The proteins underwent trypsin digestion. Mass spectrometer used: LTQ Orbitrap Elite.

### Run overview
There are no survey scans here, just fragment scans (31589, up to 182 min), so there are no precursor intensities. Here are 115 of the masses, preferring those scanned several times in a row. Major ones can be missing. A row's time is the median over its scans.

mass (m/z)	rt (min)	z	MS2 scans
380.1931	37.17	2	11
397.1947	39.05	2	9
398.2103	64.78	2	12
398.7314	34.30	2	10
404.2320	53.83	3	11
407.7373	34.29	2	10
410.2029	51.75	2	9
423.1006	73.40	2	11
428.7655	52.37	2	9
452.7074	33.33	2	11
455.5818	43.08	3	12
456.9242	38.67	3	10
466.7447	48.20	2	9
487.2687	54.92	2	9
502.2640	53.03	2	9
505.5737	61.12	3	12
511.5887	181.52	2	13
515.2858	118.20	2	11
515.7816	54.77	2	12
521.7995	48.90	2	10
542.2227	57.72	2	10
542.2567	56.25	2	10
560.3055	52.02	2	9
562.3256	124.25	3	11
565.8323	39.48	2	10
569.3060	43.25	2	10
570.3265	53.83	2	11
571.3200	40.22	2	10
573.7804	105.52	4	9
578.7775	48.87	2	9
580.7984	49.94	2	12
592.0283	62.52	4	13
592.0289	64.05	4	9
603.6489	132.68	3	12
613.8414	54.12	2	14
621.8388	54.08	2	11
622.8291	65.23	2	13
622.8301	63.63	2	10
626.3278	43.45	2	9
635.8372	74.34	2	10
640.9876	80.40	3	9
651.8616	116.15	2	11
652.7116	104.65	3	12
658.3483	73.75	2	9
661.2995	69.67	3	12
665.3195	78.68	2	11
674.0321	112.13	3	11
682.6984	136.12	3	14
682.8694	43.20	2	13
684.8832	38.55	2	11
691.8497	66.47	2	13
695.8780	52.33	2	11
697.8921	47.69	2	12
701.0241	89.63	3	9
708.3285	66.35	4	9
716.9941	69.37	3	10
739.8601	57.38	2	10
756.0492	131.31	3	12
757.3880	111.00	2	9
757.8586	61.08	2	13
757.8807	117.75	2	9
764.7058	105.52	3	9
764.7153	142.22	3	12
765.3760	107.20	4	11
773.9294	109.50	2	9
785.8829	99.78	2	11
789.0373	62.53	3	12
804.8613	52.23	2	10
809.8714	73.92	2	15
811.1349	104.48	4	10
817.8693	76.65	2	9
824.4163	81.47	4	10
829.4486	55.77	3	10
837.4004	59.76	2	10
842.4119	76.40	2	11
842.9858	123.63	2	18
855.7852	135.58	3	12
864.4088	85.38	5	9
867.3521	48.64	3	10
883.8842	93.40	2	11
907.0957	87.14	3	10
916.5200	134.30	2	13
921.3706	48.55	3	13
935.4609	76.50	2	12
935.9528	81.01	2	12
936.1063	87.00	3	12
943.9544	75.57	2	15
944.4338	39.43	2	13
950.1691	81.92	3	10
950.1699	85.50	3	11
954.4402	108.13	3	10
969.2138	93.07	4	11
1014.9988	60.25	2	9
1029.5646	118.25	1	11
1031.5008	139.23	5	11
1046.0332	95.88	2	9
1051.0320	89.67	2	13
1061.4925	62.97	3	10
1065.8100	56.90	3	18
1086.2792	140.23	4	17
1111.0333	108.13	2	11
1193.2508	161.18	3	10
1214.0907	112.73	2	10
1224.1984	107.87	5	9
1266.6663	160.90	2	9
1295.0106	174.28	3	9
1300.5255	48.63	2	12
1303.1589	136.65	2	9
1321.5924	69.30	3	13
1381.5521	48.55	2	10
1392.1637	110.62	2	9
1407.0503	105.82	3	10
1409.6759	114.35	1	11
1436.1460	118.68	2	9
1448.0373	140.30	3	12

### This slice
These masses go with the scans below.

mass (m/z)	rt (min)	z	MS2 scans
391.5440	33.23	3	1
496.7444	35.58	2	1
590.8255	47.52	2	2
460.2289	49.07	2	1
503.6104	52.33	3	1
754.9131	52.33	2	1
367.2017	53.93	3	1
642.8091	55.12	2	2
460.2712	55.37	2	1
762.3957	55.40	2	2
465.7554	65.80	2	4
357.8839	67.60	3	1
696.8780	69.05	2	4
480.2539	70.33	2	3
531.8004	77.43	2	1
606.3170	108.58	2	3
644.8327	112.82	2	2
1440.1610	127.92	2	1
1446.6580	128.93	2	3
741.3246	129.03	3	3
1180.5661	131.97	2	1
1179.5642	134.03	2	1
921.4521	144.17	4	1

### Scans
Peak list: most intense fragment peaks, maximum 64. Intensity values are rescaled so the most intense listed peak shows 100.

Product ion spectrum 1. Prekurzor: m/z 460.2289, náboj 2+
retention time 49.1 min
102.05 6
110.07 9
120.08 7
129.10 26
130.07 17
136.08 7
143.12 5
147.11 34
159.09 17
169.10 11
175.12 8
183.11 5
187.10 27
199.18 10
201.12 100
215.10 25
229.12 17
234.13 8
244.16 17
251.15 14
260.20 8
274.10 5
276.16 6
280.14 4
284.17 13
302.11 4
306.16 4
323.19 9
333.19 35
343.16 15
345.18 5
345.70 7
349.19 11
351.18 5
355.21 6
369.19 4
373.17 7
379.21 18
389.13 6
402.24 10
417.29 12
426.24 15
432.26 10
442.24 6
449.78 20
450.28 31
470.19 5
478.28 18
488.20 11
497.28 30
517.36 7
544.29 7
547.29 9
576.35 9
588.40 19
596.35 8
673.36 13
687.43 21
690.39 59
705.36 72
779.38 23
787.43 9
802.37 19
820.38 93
Fragment annotation: 147.11 -> y1; 333.19 -> y2; 432.26 -> y3; 547.29 -> y4; 705.36 -> y6; 820.38 -> y7; 215.10 -> b2; 373.17 -> b4; 488.20 -> b5; 802.37 -> y7-H2O; 470.19 -> b5-H2O; 187.10 -> a2; 345.18 -> a4; 274.10 -> internal DGT; 159.09 -> imm. W
Likeliest peptide: VDGTDVWK [near certain, 99%]

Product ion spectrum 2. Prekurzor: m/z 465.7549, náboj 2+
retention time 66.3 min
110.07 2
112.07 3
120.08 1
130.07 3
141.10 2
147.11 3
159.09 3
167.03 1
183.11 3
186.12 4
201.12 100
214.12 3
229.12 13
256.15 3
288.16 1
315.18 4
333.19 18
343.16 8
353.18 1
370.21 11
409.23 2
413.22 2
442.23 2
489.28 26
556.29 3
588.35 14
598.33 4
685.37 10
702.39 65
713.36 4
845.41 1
Fragment annotation: 147.11 -> y1; 333.19 -> y2; 489.28 -> y3; 588.35 -> y4; 702.39 -> y5; 229.12 -> b2; 343.16 -> b3; 442.23 -> b4; 315.18 -> y2-H2O; 685.37 -> y5-NH3; 201.12 -> a2; 214.12 -> internal NV; 370.21 -> internal NVK[Formyl]; 159.09 -> imm. W
Likeliest peptide: DINVK[Formyl]WK [very likely, 90%]

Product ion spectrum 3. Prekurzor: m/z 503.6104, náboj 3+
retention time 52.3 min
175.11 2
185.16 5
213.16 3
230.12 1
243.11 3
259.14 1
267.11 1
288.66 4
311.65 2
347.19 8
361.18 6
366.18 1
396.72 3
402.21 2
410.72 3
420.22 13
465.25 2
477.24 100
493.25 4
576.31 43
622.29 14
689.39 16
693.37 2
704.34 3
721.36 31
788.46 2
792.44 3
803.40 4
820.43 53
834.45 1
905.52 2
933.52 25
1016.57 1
Fragment annotation: 420.22 -> y4; 477.24 -> y5; 576.31 -> y6; 288.66 -> y6^2+; 689.39 -> y7; 788.46 -> y8; 1016.57 -> y10; 243.11 -> b2; 493.25 -> b4; 622.29 -> b5; 311.65 -> b5^2+; 721.36 -> b6; 361.18 -> b6^2+; 820.43 -> b7; 410.72 -> b7^2+; 933.52 -> b8; 259.14 -> y2-NH3; 402.21 -> y4-H2O; 230.12 -> y5-H2O^2+; 704.34 -> b6-NH3; 803.40 -> b7-NH3; 693.37 -> a6; 792.44 -> a7; 905.52 -> a8; 185.16 -> internal VL-CO; 213.16 -> internal VL; 267.11 -> internal HE; 366.18 -> internal HEV; 465.25 -> internal HEVV
Likeliest peptide: NQIHEVVLVGGSTR [near certain, 99%]

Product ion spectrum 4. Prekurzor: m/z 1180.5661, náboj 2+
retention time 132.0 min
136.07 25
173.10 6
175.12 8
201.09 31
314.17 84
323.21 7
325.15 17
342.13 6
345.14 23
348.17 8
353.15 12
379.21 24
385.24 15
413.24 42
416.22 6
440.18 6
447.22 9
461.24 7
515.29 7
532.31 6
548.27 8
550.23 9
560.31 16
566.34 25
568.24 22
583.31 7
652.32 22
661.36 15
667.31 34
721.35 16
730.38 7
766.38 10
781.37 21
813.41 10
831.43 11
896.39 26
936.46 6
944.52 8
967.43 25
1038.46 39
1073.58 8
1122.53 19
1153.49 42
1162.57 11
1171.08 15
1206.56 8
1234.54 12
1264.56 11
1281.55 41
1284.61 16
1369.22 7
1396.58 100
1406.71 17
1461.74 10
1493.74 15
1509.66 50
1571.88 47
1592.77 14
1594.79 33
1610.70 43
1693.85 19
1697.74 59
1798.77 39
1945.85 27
Fragment annotation: 175.12 -> y1; 379.21 -> y3; 652.32 -> y5; 781.37 -> y6; 896.39 -> y7; 967.43 -> y8; 1038.46 -> y9; 1153.49 -> y10; 1281.55 -> y11; 1396.58 -> y12; 1509.66 -> y13; 1610.70 -> y14; 1697.74 -> y15; 1798.77 -> y16; 1945.85 -> y17; 201.09 -> b2; 413.24 -> b4; 560.31 -> b5; 661.36 -> b6; 548.27 -> y4-NH3; 568.24 -> y10-H2O^2+; 730.38 -> b7-H2O; 831.43 -> b8-H2O; 944.52 -> b9-H2O; 532.31 -> a5
Likeliest peptide: AEVIFTSTLN[Deamidated]QDAADESWGFR picked at isotope +2 [very likely, 90%]

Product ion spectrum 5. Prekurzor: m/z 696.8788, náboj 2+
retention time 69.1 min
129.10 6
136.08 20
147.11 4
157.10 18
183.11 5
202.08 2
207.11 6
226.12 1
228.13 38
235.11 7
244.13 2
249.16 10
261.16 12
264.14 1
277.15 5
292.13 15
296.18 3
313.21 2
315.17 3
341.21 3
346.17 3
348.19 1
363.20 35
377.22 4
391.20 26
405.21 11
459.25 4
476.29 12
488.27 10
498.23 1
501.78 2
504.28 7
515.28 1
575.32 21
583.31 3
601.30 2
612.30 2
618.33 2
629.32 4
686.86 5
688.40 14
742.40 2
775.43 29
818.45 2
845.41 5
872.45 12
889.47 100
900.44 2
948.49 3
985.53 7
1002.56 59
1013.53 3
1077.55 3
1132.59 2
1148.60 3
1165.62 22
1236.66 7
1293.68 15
Fragment annotation: -
Likeliest peptide: unassigned

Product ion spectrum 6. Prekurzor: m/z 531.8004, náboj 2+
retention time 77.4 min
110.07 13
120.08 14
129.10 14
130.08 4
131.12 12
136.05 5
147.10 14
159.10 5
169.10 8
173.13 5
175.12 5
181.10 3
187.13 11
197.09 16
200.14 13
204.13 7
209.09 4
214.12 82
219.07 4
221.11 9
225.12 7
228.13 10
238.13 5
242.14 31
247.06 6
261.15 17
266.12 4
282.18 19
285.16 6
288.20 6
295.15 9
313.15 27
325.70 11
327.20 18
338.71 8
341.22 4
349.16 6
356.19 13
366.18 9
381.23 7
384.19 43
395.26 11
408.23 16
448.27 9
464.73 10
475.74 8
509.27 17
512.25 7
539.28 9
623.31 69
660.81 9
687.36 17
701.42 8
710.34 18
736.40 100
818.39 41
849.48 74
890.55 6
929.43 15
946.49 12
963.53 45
Fragment annotation: 204.13 -> y2; 261.15 -> y3; 408.23 -> y4; 509.27 -> y5; 623.31 -> y6; 736.40 -> y7; 849.48 -> y8; 963.53 -> y9; 214.12 -> b2; 327.20 -> b3; 129.10 -> y1-H2O; 130.08 -> y1-NH3; 946.49 -> y9-NH3; 197.09 -> b2-NH3; 200.14 -> internal NI-CO; 228.13 -> internal NI; 341.22 -> internal NIL; 120.08 -> imm. F
Likeliest peptide: VNILNTFGGK [near certain, 99%]

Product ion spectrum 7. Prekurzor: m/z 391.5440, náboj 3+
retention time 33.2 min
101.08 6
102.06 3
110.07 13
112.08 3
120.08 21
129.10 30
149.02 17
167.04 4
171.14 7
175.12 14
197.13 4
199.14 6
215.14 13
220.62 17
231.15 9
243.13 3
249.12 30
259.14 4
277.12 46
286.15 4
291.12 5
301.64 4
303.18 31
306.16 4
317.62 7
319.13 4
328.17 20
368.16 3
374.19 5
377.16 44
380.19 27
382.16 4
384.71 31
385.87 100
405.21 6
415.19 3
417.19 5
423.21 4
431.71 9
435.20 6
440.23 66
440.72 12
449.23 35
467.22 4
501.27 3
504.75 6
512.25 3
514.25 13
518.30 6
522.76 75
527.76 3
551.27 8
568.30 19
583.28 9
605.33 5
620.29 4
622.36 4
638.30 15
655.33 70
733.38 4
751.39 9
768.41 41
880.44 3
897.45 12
Fragment annotation: 175.12 -> y1; 303.18 -> y2; 440.23 -> y3; 220.62 -> y3^2+; 568.30 -> y4; 655.33 -> y5; 328.17 -> y5^2+; 768.41 -> y6; 384.71 -> y6^2+; 897.45 -> y7; 449.23 -> y7^2+; 522.76 -> y8^2+; 405.21 -> b3; 518.30 -> b4; 605.33 -> b5; 733.38 -> b6; 286.15 -> y2-NH3; 423.21 -> y3-NH3; 551.27 -> y4-NH3; 638.30 -> y5-NH3; 751.39 -> y6-NH3; 514.25 -> y8-NH3^2+; 259.14 -> b2-NH3; 501.27 -> b4-NH3; 385.87 -> parent-NH3^3+; 215.14 -> internal EI-CO; 243.13 -> internal EI; 249.12 -> internal FE-CO; 277.12 -> internal FE; 110.07 -> imm. H; 120.08 -> imm. F
Likeliest peptide: KFEISQHQR [near certain, 99%]

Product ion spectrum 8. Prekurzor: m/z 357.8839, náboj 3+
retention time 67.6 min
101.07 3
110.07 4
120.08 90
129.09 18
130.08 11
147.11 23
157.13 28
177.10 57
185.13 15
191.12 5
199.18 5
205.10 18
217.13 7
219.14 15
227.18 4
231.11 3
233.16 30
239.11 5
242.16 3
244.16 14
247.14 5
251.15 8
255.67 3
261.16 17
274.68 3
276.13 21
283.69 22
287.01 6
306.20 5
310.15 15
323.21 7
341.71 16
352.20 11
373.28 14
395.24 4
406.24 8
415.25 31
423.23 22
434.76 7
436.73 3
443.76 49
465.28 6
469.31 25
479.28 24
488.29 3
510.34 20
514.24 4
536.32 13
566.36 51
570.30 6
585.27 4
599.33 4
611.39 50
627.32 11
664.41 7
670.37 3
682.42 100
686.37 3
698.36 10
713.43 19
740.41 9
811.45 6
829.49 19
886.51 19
Fragment annotation: 147.11 -> y1; 373.28 -> y3; 510.34 -> y4; 611.39 -> y5; 306.20 -> y5^2+; 682.42 -> y6; 341.71 -> y6^2+; 829.49 -> y7; 415.25 -> y7^2+; 886.51 -> y8; 443.76 -> y8^2+; 479.28 -> y9^2+; 185.13 -> b2; 698.36 -> b7; 811.45 -> b8; 130.08 -> y1-NH3; 664.41 -> y6-H2O; 406.24 -> y7-H2O^2+; 434.76 -> y8-H2O^2+; 157.13 -> a2; 670.37 -> a7; 177.10 -> internal GF-CO; 199.18 -> internal LL-CO; 205.10 -> internal GF; 227.18 -> internal LL; 239.11 -> internal TH; 251.15 -> internal HL; 276.13 -> internal AGF; 310.15 -> internal ATH; 352.20 -> internal THL; 423.23 -> internal ATHL; 465.28 -> internal THLL; 110.07 -> imm. H; 120.08 -> imm. F
Likeliest peptide: IAGFATHLLK picked at isotope +1 [near certain, 99%]

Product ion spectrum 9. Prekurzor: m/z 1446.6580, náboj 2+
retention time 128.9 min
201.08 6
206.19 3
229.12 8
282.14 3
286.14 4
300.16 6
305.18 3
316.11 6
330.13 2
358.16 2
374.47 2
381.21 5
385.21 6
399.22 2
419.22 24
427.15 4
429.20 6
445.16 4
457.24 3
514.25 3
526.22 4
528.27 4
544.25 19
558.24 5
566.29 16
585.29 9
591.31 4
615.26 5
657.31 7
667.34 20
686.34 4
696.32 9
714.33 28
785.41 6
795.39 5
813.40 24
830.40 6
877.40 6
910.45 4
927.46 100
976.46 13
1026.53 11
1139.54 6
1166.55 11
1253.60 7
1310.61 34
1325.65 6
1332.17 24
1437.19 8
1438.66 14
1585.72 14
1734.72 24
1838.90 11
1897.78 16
Fragment annotation: -
Likeliest peptide: no reliable match

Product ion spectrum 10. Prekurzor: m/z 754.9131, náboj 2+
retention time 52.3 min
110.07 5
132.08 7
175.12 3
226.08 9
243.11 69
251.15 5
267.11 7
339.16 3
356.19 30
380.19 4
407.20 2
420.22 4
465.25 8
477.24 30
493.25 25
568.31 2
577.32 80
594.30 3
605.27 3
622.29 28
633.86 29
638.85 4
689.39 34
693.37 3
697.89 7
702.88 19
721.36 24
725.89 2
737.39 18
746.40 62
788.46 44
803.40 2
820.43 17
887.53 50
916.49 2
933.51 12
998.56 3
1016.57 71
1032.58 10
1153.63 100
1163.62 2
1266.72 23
The same neutral mass as scan 3, at another charge and at about the same time. Shared peaks include that scan's b6, b7, b8, y4, y5, y7, y8 and y10.
Fragment annotation: 175.12 -> y1; 420.22 -> y4; 477.24 -> y5; 689.39 -> y7; 788.46 -> y8; 887.53 -> y9; 1016.57 -> y10; 1153.63 -> y11; 577.32 -> y11^2+; 1266.72 -> y12; 633.86 -> y12^2+; 697.89 -> y13^2+; 243.11 -> b2; 356.19 -> b3; 493.25 -> b4; 622.29 -> b5; 721.36 -> b6; 820.43 -> b7; 933.51 -> b8; 1032.58 -> b9; 998.56 -> y10-H2O; 568.31 -> y11-H2O^2+; 226.08 -> b2-NH3; 339.16 -> b3-NH3; 605.27 -> b5-NH3; 803.40 -> b7-NH3; 916.49 -> b8-NH3; 465.25 -> a4; 594.30 -> a5; 693.37 -> a6; 746.40 -> parent-NH3^2+; 251.15 -> internal IH; 267.11 -> internal HE; 380.19 -> internal IHE; 110.07 -> imm. H
Likeliest peptide: NQIHEVVLVGGSTR [near certain, 99%]

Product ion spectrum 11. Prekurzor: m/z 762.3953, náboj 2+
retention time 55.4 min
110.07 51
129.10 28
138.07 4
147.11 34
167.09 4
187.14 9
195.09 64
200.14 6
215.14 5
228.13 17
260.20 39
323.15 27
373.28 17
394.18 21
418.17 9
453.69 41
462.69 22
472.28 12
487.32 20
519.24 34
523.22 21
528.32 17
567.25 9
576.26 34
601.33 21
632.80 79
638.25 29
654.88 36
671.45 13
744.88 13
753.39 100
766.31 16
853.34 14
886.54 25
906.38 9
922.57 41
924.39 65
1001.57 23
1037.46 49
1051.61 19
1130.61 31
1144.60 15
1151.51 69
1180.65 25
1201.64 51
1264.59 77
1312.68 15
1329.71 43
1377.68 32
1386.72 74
Fragment annotation: 147.11 -> y1; 260.20 -> y2; 373.28 -> y3; 487.32 -> y4; 671.45 -> y6; 886.54 -> y8; 1001.57 -> y9; 1130.61 -> y10; 1201.64 -> y11; 601.33 -> y11^2+; 1329.71 -> y12; 1386.72 -> y13; 195.09 -> b2; 323.15 -> b3; 394.18 -> b4; 523.22 -> b5; 638.25 -> b6; 766.31 -> b7; 853.34 -> b8; 924.39 -> b9; 462.69 -> b9^2+; 1037.46 -> b10; 519.24 -> b10^2+; 1151.51 -> b11; 576.26 -> b11^2+; 1264.59 -> b12; 632.80 -> b12^2+; 1377.68 -> b13; 129.10 -> y1-H2O; 1312.68 -> y12-NH3; 418.17 -> b8-H2O^2+; 906.38 -> b9-H2O; 453.69 -> b9-H2O^2+; 567.25 -> b11-H2O^2+; 167.09 -> a2; 753.39 -> parent-H2O^2+; 200.14 -> internal LN-CO; 228.13 -> internal LN; 110.07 -> imm. H
Likeliest peptide: HGQAEDQSALNLIK [near certain, 99%]

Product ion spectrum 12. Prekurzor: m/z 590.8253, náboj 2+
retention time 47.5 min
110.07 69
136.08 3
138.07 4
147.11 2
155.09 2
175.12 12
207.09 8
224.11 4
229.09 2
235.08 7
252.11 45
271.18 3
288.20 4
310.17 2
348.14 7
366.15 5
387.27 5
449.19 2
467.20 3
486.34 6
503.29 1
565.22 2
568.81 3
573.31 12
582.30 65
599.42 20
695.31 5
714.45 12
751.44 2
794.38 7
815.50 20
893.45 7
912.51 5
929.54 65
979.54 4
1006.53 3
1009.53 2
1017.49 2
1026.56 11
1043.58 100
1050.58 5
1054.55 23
Fragment annotation: 175.12 -> y1; 288.20 -> y2; 387.27 -> y3; 486.34 -> y4; 599.42 -> y5; 714.45 -> y6; 815.50 -> y7; 929.54 -> y8; 1043.58 -> y9; 252.11 -> b2; 366.15 -> b3; 467.20 -> b4; 695.31 -> b6; 794.38 -> b7; 893.45 -> b8; 1006.53 -> b9; 271.18 -> y2-NH3; 912.51 -> y8-NH3; 1026.56 -> y9-NH3; 235.08 -> b2-NH3; 348.14 -> b3-H2O; 449.19 -> b4-H2O; 224.11 -> a2; 229.09 -> internal NN; 110.07 -> imm. H
Likeliest peptide: HNNTDIVVIR [near certain, 99%]

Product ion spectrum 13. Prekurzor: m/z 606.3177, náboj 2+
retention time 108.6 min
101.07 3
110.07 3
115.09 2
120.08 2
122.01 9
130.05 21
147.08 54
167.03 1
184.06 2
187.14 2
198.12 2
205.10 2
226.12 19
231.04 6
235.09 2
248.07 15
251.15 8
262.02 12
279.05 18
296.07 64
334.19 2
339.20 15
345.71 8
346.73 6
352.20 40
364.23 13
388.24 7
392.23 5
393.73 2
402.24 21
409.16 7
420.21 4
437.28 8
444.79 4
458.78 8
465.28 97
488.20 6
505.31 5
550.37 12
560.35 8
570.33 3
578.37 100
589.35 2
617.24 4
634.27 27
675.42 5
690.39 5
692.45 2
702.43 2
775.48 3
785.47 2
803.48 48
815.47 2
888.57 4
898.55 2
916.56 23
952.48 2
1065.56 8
Fragment annotation: 147.08 -> y1; 296.07 -> y2; 409.16 -> y3; 634.27 -> y5; 352.20 -> b3; 465.28 -> b4; 578.37 -> b5; 675.42 -> b6; 803.48 -> b7; 402.24 -> b7^2+; 916.56 -> b8; 458.78 -> b8^2+; 1065.56 -> b9; 130.05 -> y1-NH3; 617.24 -> y5-NH3; 334.19 -> b3-H2O; 560.35 -> b5-H2O; 785.47 -> b7-H2O; 393.73 -> b7-NH3^2+; 898.55 -> b8-H2O; 187.14 -> a2; 437.28 -> a4; 550.37 -> a5; 775.48 -> a7; 888.57 -> a8; 198.12 -> internal PQ-CO; 226.12 -> internal PQ; 251.15 -> internal IH; 339.20 -> internal IPQ; 364.23 -> internal IHL; 488.20 -> internal PQLC[Methylthio]; 101.07 -> imm. Q; 110.07 -> imm. H
Likeliest peptide: TIHLIPQLC[Methylthio]Q [near certain, 99%]

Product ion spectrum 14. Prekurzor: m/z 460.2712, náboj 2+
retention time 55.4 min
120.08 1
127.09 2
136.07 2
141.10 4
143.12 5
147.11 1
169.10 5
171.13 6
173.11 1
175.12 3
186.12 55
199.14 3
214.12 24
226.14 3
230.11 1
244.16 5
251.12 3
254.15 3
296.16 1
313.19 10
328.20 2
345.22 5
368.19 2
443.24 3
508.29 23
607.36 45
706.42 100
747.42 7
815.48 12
Fragment annotation: 175.12 -> y1; 345.22 -> y3; 508.29 -> y4; 607.36 -> y5; 706.42 -> y6; 214.12 -> b2; 313.19 -> b3; 328.20 -> y3-NH3; 296.16 -> b3-NH3; 186.12 -> a2; 136.07 -> imm. Y
Likeliest peptide: NVVVYGLR [near certain, 99%]

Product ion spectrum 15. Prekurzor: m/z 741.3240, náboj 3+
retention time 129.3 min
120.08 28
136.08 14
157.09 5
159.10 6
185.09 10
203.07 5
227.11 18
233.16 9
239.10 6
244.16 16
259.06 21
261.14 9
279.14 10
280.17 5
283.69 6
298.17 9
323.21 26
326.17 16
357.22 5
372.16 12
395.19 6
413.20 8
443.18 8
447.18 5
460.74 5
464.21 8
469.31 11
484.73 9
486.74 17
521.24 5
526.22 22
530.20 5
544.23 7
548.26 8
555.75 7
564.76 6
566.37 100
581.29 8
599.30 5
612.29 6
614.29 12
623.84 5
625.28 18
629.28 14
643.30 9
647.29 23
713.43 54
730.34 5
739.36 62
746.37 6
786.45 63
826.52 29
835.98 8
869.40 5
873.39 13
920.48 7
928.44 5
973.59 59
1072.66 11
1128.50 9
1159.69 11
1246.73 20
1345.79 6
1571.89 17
Fragment annotation: -
Likeliest peptide: unassigned

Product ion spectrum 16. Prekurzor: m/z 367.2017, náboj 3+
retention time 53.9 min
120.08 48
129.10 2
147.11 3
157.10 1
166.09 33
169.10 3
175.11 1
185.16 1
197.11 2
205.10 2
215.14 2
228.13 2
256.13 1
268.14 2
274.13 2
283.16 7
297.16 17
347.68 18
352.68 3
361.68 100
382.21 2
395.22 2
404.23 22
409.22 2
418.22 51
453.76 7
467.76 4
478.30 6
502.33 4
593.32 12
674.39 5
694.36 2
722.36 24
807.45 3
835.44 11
Fragment annotation: 166.09 -> y1; 593.32 -> b5; 297.16 -> b5^2+; 722.36 -> b6; 361.68 -> b6^2+; 835.44 -> b7; 418.22 -> b7^2+; 467.76 -> b8^2+; 352.68 -> b6-H2O^2+; 409.22 -> b7-H2O^2+; 694.36 -> a6; 807.45 -> a7; 120.08 -> imm. F
Likeliest peptide: TTRPHELVF [near certain, 98%]

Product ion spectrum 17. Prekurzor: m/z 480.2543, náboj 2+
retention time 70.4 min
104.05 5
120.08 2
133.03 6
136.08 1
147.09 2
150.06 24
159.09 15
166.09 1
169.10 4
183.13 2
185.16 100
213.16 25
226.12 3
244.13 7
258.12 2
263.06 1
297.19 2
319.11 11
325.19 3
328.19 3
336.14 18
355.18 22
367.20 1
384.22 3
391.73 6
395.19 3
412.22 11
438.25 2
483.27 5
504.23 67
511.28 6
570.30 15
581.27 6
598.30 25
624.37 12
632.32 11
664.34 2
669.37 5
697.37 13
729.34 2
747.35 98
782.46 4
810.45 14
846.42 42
Fragment annotation: 150.06 -> y1; 336.14 -> y2; 504.23 -> y4; 632.32 -> y5; 747.35 -> y6; 846.42 -> y7; 213.16 -> b2; 328.19 -> b3; 624.37 -> b6; 810.45 -> b7; 729.34 -> y6-H2O; 185.16 -> a2; 782.46 -> a7; 244.13 -> internal DK; 258.12 -> internal AW; 355.18 -> internal PAW; 412.22 -> internal DKPA; 483.27 -> internal KPAW; 104.05 -> imm. M; 159.09 -> imm. W
Likeliest peptide: LVDKPAWM [toss-up, 50%]; or IVDKPAWM [toss-up, 50%]

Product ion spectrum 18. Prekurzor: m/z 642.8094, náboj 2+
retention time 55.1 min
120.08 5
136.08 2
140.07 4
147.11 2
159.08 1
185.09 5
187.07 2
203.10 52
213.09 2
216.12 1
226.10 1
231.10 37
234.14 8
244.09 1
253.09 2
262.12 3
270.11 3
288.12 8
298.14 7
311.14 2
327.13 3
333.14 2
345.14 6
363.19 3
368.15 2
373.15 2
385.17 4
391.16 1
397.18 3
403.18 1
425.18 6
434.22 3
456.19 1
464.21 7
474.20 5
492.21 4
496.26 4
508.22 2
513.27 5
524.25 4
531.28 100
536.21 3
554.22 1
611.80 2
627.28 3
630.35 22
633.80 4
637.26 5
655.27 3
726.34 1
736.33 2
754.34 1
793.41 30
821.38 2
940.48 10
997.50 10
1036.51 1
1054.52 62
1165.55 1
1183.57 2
Fragment annotation: 147.11 -> y1; 234.14 -> y2; 434.22 -> y4; 531.28 -> y5; 630.35 -> y6; 793.41 -> y7; 940.48 -> y8; 997.50 -> y9; 1054.52 -> y10; 231.10 -> b2; 288.12 -> b3; 345.14 -> b4; 492.21 -> b5; 655.27 -> b6; 754.34 -> b7; 513.27 -> y5-H2O; 1036.51 -> y10-H2O; 213.09 -> b2-H2O; 270.11 -> b3-H2O; 327.13 -> b4-H2O; 474.20 -> b5-H2O; 637.26 -> b6-H2O; 736.33 -> b7-H2O; 203.10 -> a2; 464.21 -> a5; 627.28 -> a6; 633.80 -> parent-H2O^2+; 262.12 -> internal GGF; 298.14 -> internal PAE; 311.14 -> internal FY; 385.17 -> internal PAES; 425.18 -> internal GGFY; 120.08 -> imm. F; 136.08 -> imm. Y
Likeliest peptide: SE[Methyl]GGFYVPAESK [toss-up, 60%]; or anything else [toss-up, 40%]

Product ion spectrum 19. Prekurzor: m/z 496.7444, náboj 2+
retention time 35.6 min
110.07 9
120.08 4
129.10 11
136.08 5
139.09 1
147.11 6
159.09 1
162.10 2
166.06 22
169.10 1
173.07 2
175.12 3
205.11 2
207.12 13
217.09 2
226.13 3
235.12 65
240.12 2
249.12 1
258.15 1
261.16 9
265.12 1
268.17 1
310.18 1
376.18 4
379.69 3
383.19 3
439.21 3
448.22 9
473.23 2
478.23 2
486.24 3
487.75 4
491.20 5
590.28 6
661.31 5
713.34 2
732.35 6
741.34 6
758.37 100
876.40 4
Fragment annotation: 147.11 -> y1; 261.16 -> y2; 376.18 -> y3; 590.28 -> y5; 661.31 -> y6; 758.37 -> y7; 379.69 -> y7^2+; 448.22 -> y8^2+; 235.12 -> b2; 741.34 -> y7-NH3; 439.21 -> y8-H2O^2+; 207.12 -> a2; 169.10 -> internal PA; 268.17 -> internal PAV; 383.19 -> internal PAVD; 110.07 -> imm. H
Likeliest peptide: PHPAVDDNK [near certain, 99%]

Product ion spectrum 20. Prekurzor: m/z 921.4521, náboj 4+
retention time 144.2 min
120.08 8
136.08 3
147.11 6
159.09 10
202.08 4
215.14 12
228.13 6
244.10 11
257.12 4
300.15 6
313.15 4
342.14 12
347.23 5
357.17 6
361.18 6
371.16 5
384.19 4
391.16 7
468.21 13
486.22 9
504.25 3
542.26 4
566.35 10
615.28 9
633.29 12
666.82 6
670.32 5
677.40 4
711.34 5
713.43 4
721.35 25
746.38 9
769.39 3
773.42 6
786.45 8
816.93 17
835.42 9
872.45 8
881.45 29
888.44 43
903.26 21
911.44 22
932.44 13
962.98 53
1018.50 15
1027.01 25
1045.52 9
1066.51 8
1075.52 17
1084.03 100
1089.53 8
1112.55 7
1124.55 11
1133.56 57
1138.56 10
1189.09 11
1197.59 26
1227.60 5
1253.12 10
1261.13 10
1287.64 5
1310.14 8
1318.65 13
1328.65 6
Fragment annotation: 147.11 -> y1; 347.23 -> y3; 773.42 -> y13^2+; 816.93 -> y14^2+; 881.45 -> y15^2+; 962.98 -> y16^2+; 1027.01 -> y17^2+; 1084.03 -> y18^2+; 1133.56 -> y19^2+; 1197.59 -> y20^2+; 1318.65 -> y22^2+; 357.17 -> b3; 486.22 -> b4; 633.29 -> b5; 746.38 -> b6; 932.44 -> b8; 1045.52 -> b9; 1287.64 -> b11; 872.45 -> y15-H2O^2+; 1018.50 -> y17-NH3^2+; 1075.52 -> y18-NH3^2+; 1124.55 -> y19-H2O^2+; 1189.09 -> y20-NH3^2+; 1253.12 -> y21-NH3^2+; 1310.14 -> y22-NH3^2+; 468.21 -> b4-H2O; 615.28 -> b5-H2O; 215.14 -> a2; 1227.60 -> parent^3+; 257.12 -> internal QQ; 300.15 -> internal IDA; 391.16 -> internal NEF; 504.25 -> internal LNEF; 120.08 -> imm. F; 136.08 -> imm. Y
Likeliest peptide: ELNEFIDALNQQVNQYESSQQEIKDEIQSLK picked at isotope +2 [very likely, 85%]; or ELNEFIDALN[Deamidated]QQVNQYESSQQEIKDEIQSLK picked at isotope +1 [long shot, 10%]

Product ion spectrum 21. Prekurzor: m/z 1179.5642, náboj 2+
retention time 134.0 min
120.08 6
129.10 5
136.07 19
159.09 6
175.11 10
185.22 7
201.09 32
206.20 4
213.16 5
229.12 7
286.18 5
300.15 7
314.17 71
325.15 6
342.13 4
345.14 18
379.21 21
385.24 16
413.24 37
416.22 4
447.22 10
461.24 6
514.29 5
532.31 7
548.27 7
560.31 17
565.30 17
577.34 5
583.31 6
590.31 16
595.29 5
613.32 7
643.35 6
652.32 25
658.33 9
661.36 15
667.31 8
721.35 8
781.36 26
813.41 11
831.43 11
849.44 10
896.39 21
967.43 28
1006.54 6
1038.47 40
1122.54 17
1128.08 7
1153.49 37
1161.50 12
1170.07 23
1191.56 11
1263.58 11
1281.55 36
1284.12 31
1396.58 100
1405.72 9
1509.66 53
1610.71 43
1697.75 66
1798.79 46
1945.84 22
Fragment annotation: 379.21 -> y3; 652.32 -> y5; 781.36 -> y6; 896.39 -> y7; 967.43 -> y8; 1038.47 -> y9; 1153.49 -> y10; 1281.55 -> y11; 1396.58 -> y12; 1509.66 -> y13; 1610.71 -> y14; 1697.75 -> y15; 1798.79 -> y16; 1945.84 -> y17; 201.09 -> b2; 300.15 -> b3; 413.24 -> b4; 560.31 -> b5; 661.36 -> b6; 849.44 -> b8; 643.35 -> b6-H2O; 831.43 -> b8-H2O; 385.24 -> a4; 532.31 -> a5; 213.16 -> internal VI; 229.12 -> internal EV; 120.08 -> imm. F; 159.09 -> imm. W
Likeliest peptide: AEVIFTSTLN[Deamidated]QDAADESWGFR [very likely, 90%]

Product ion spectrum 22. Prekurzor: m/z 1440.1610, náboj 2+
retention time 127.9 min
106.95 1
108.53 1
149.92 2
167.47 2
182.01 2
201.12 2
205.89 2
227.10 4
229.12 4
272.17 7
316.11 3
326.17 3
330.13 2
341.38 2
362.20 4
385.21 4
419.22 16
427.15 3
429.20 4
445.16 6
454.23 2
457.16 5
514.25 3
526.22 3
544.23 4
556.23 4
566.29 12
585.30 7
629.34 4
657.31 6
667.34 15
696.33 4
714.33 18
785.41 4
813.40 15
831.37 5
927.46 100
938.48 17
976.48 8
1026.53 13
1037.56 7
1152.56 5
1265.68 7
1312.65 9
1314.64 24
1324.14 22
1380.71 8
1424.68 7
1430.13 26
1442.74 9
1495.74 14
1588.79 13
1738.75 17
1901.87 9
Fragment annotation: 362.20 -> y4; 419.22 -> y5; 566.29 -> y6; 667.34 -> y7; 927.46 -> y9; 229.12 -> b2; 429.20 -> b4; 544.23 -> b5; 1152.56 -> y11-NH3; 526.22 -> b5-H2O; 201.12 -> a2; 316.11 -> internal AED; 330.13 -> internal EAE; 445.16 -> internal EAED
Likeliest peptide: VEAEDVGVYYC[Methylthio]AHNLELPYTFGGGTK picked at isotope +1 [very likely, 90%]

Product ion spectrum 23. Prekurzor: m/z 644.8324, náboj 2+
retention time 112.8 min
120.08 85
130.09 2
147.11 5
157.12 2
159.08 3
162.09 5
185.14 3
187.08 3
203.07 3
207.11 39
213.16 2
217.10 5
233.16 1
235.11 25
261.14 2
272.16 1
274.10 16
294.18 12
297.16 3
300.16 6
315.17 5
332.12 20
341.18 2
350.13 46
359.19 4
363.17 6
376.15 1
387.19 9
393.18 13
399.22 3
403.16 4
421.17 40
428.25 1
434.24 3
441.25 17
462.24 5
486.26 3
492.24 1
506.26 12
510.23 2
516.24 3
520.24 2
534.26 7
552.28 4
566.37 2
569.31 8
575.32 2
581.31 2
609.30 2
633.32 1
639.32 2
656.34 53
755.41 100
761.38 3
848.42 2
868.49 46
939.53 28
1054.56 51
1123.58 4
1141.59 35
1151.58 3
Fragment annotation: 147.11 -> y1; 294.18 -> y2; 441.25 -> y3; 569.31 -> y4; 656.34 -> y5; 755.41 -> y6; 868.49 -> y7; 939.53 -> y8; 1054.56 -> y9; 1141.59 -> y10; 235.11 -> b2; 350.13 -> b3; 421.17 -> b4; 534.26 -> b5; 633.32 -> b6; 848.42 -> b8; 130.09 -> y1-NH3; 552.28 -> y4-NH3; 639.32 -> y5-NH3; 1123.58 -> y10-H2O; 217.10 -> b2-H2O; 332.12 -> b3-H2O; 403.16 -> b4-H2O; 516.24 -> b5-H2O; 207.11 -> a2; 393.18 -> a4; 506.26 -> a5; 203.07 -> internal SD; 213.16 -> internal IV; 274.10 -> internal SDA; 300.16 -> internal DAI; 363.17 -> internal SQF; 387.19 -> internal SDAI; 399.22 -> internal DAIV; 428.25 -> internal IVSQ; 462.24 -> internal VSQF; 510.23 -> internal SQFF; 120.08 -> imm. F
Likeliest peptide: FSDAIVSQFFK [near certain, 99%]

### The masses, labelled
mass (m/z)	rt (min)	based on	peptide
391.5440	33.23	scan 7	KFEISQHQR
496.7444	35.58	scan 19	PHPAVDDNK
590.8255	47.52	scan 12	HNNTDIVVIR
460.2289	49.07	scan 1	VDGTDVWK
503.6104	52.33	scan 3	NQIHEVVLVGGSTR
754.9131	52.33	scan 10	NQIHEVVLVGGSTR
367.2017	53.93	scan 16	TTRPHELVF
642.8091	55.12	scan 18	SE[Methyl]GGFYVPAESK (uncertain)
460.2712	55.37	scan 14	NVVVYGLR
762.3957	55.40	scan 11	HGQAEDQSALNLIK
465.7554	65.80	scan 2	DINVK[Formyl]WK
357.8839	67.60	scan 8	IAGFATHLLK picked at isotope +1
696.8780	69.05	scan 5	no label
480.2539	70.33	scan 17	LVDKPAWM (I or L uncertain)
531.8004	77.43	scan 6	VNILNTFGGK
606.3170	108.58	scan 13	TIHLIPQLC[Methylthio]Q
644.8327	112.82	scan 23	FSDAIVSQFFK
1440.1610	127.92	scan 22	VEAEDVGVYYC[Methylthio]AHNLELPYTFGGGTK picked at isotope +1
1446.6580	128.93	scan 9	no label
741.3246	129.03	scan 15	no label
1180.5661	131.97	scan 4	AEVIFTSTLN[Deamidated]QDAADESWGFR picked at isotope +2
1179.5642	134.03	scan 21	AEVIFTSTLN[Deamidated]QDAADESWGFR
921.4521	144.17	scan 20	ELNEFIDALNQQVNQYESSQQEIKDEIQSLK picked at isotope +2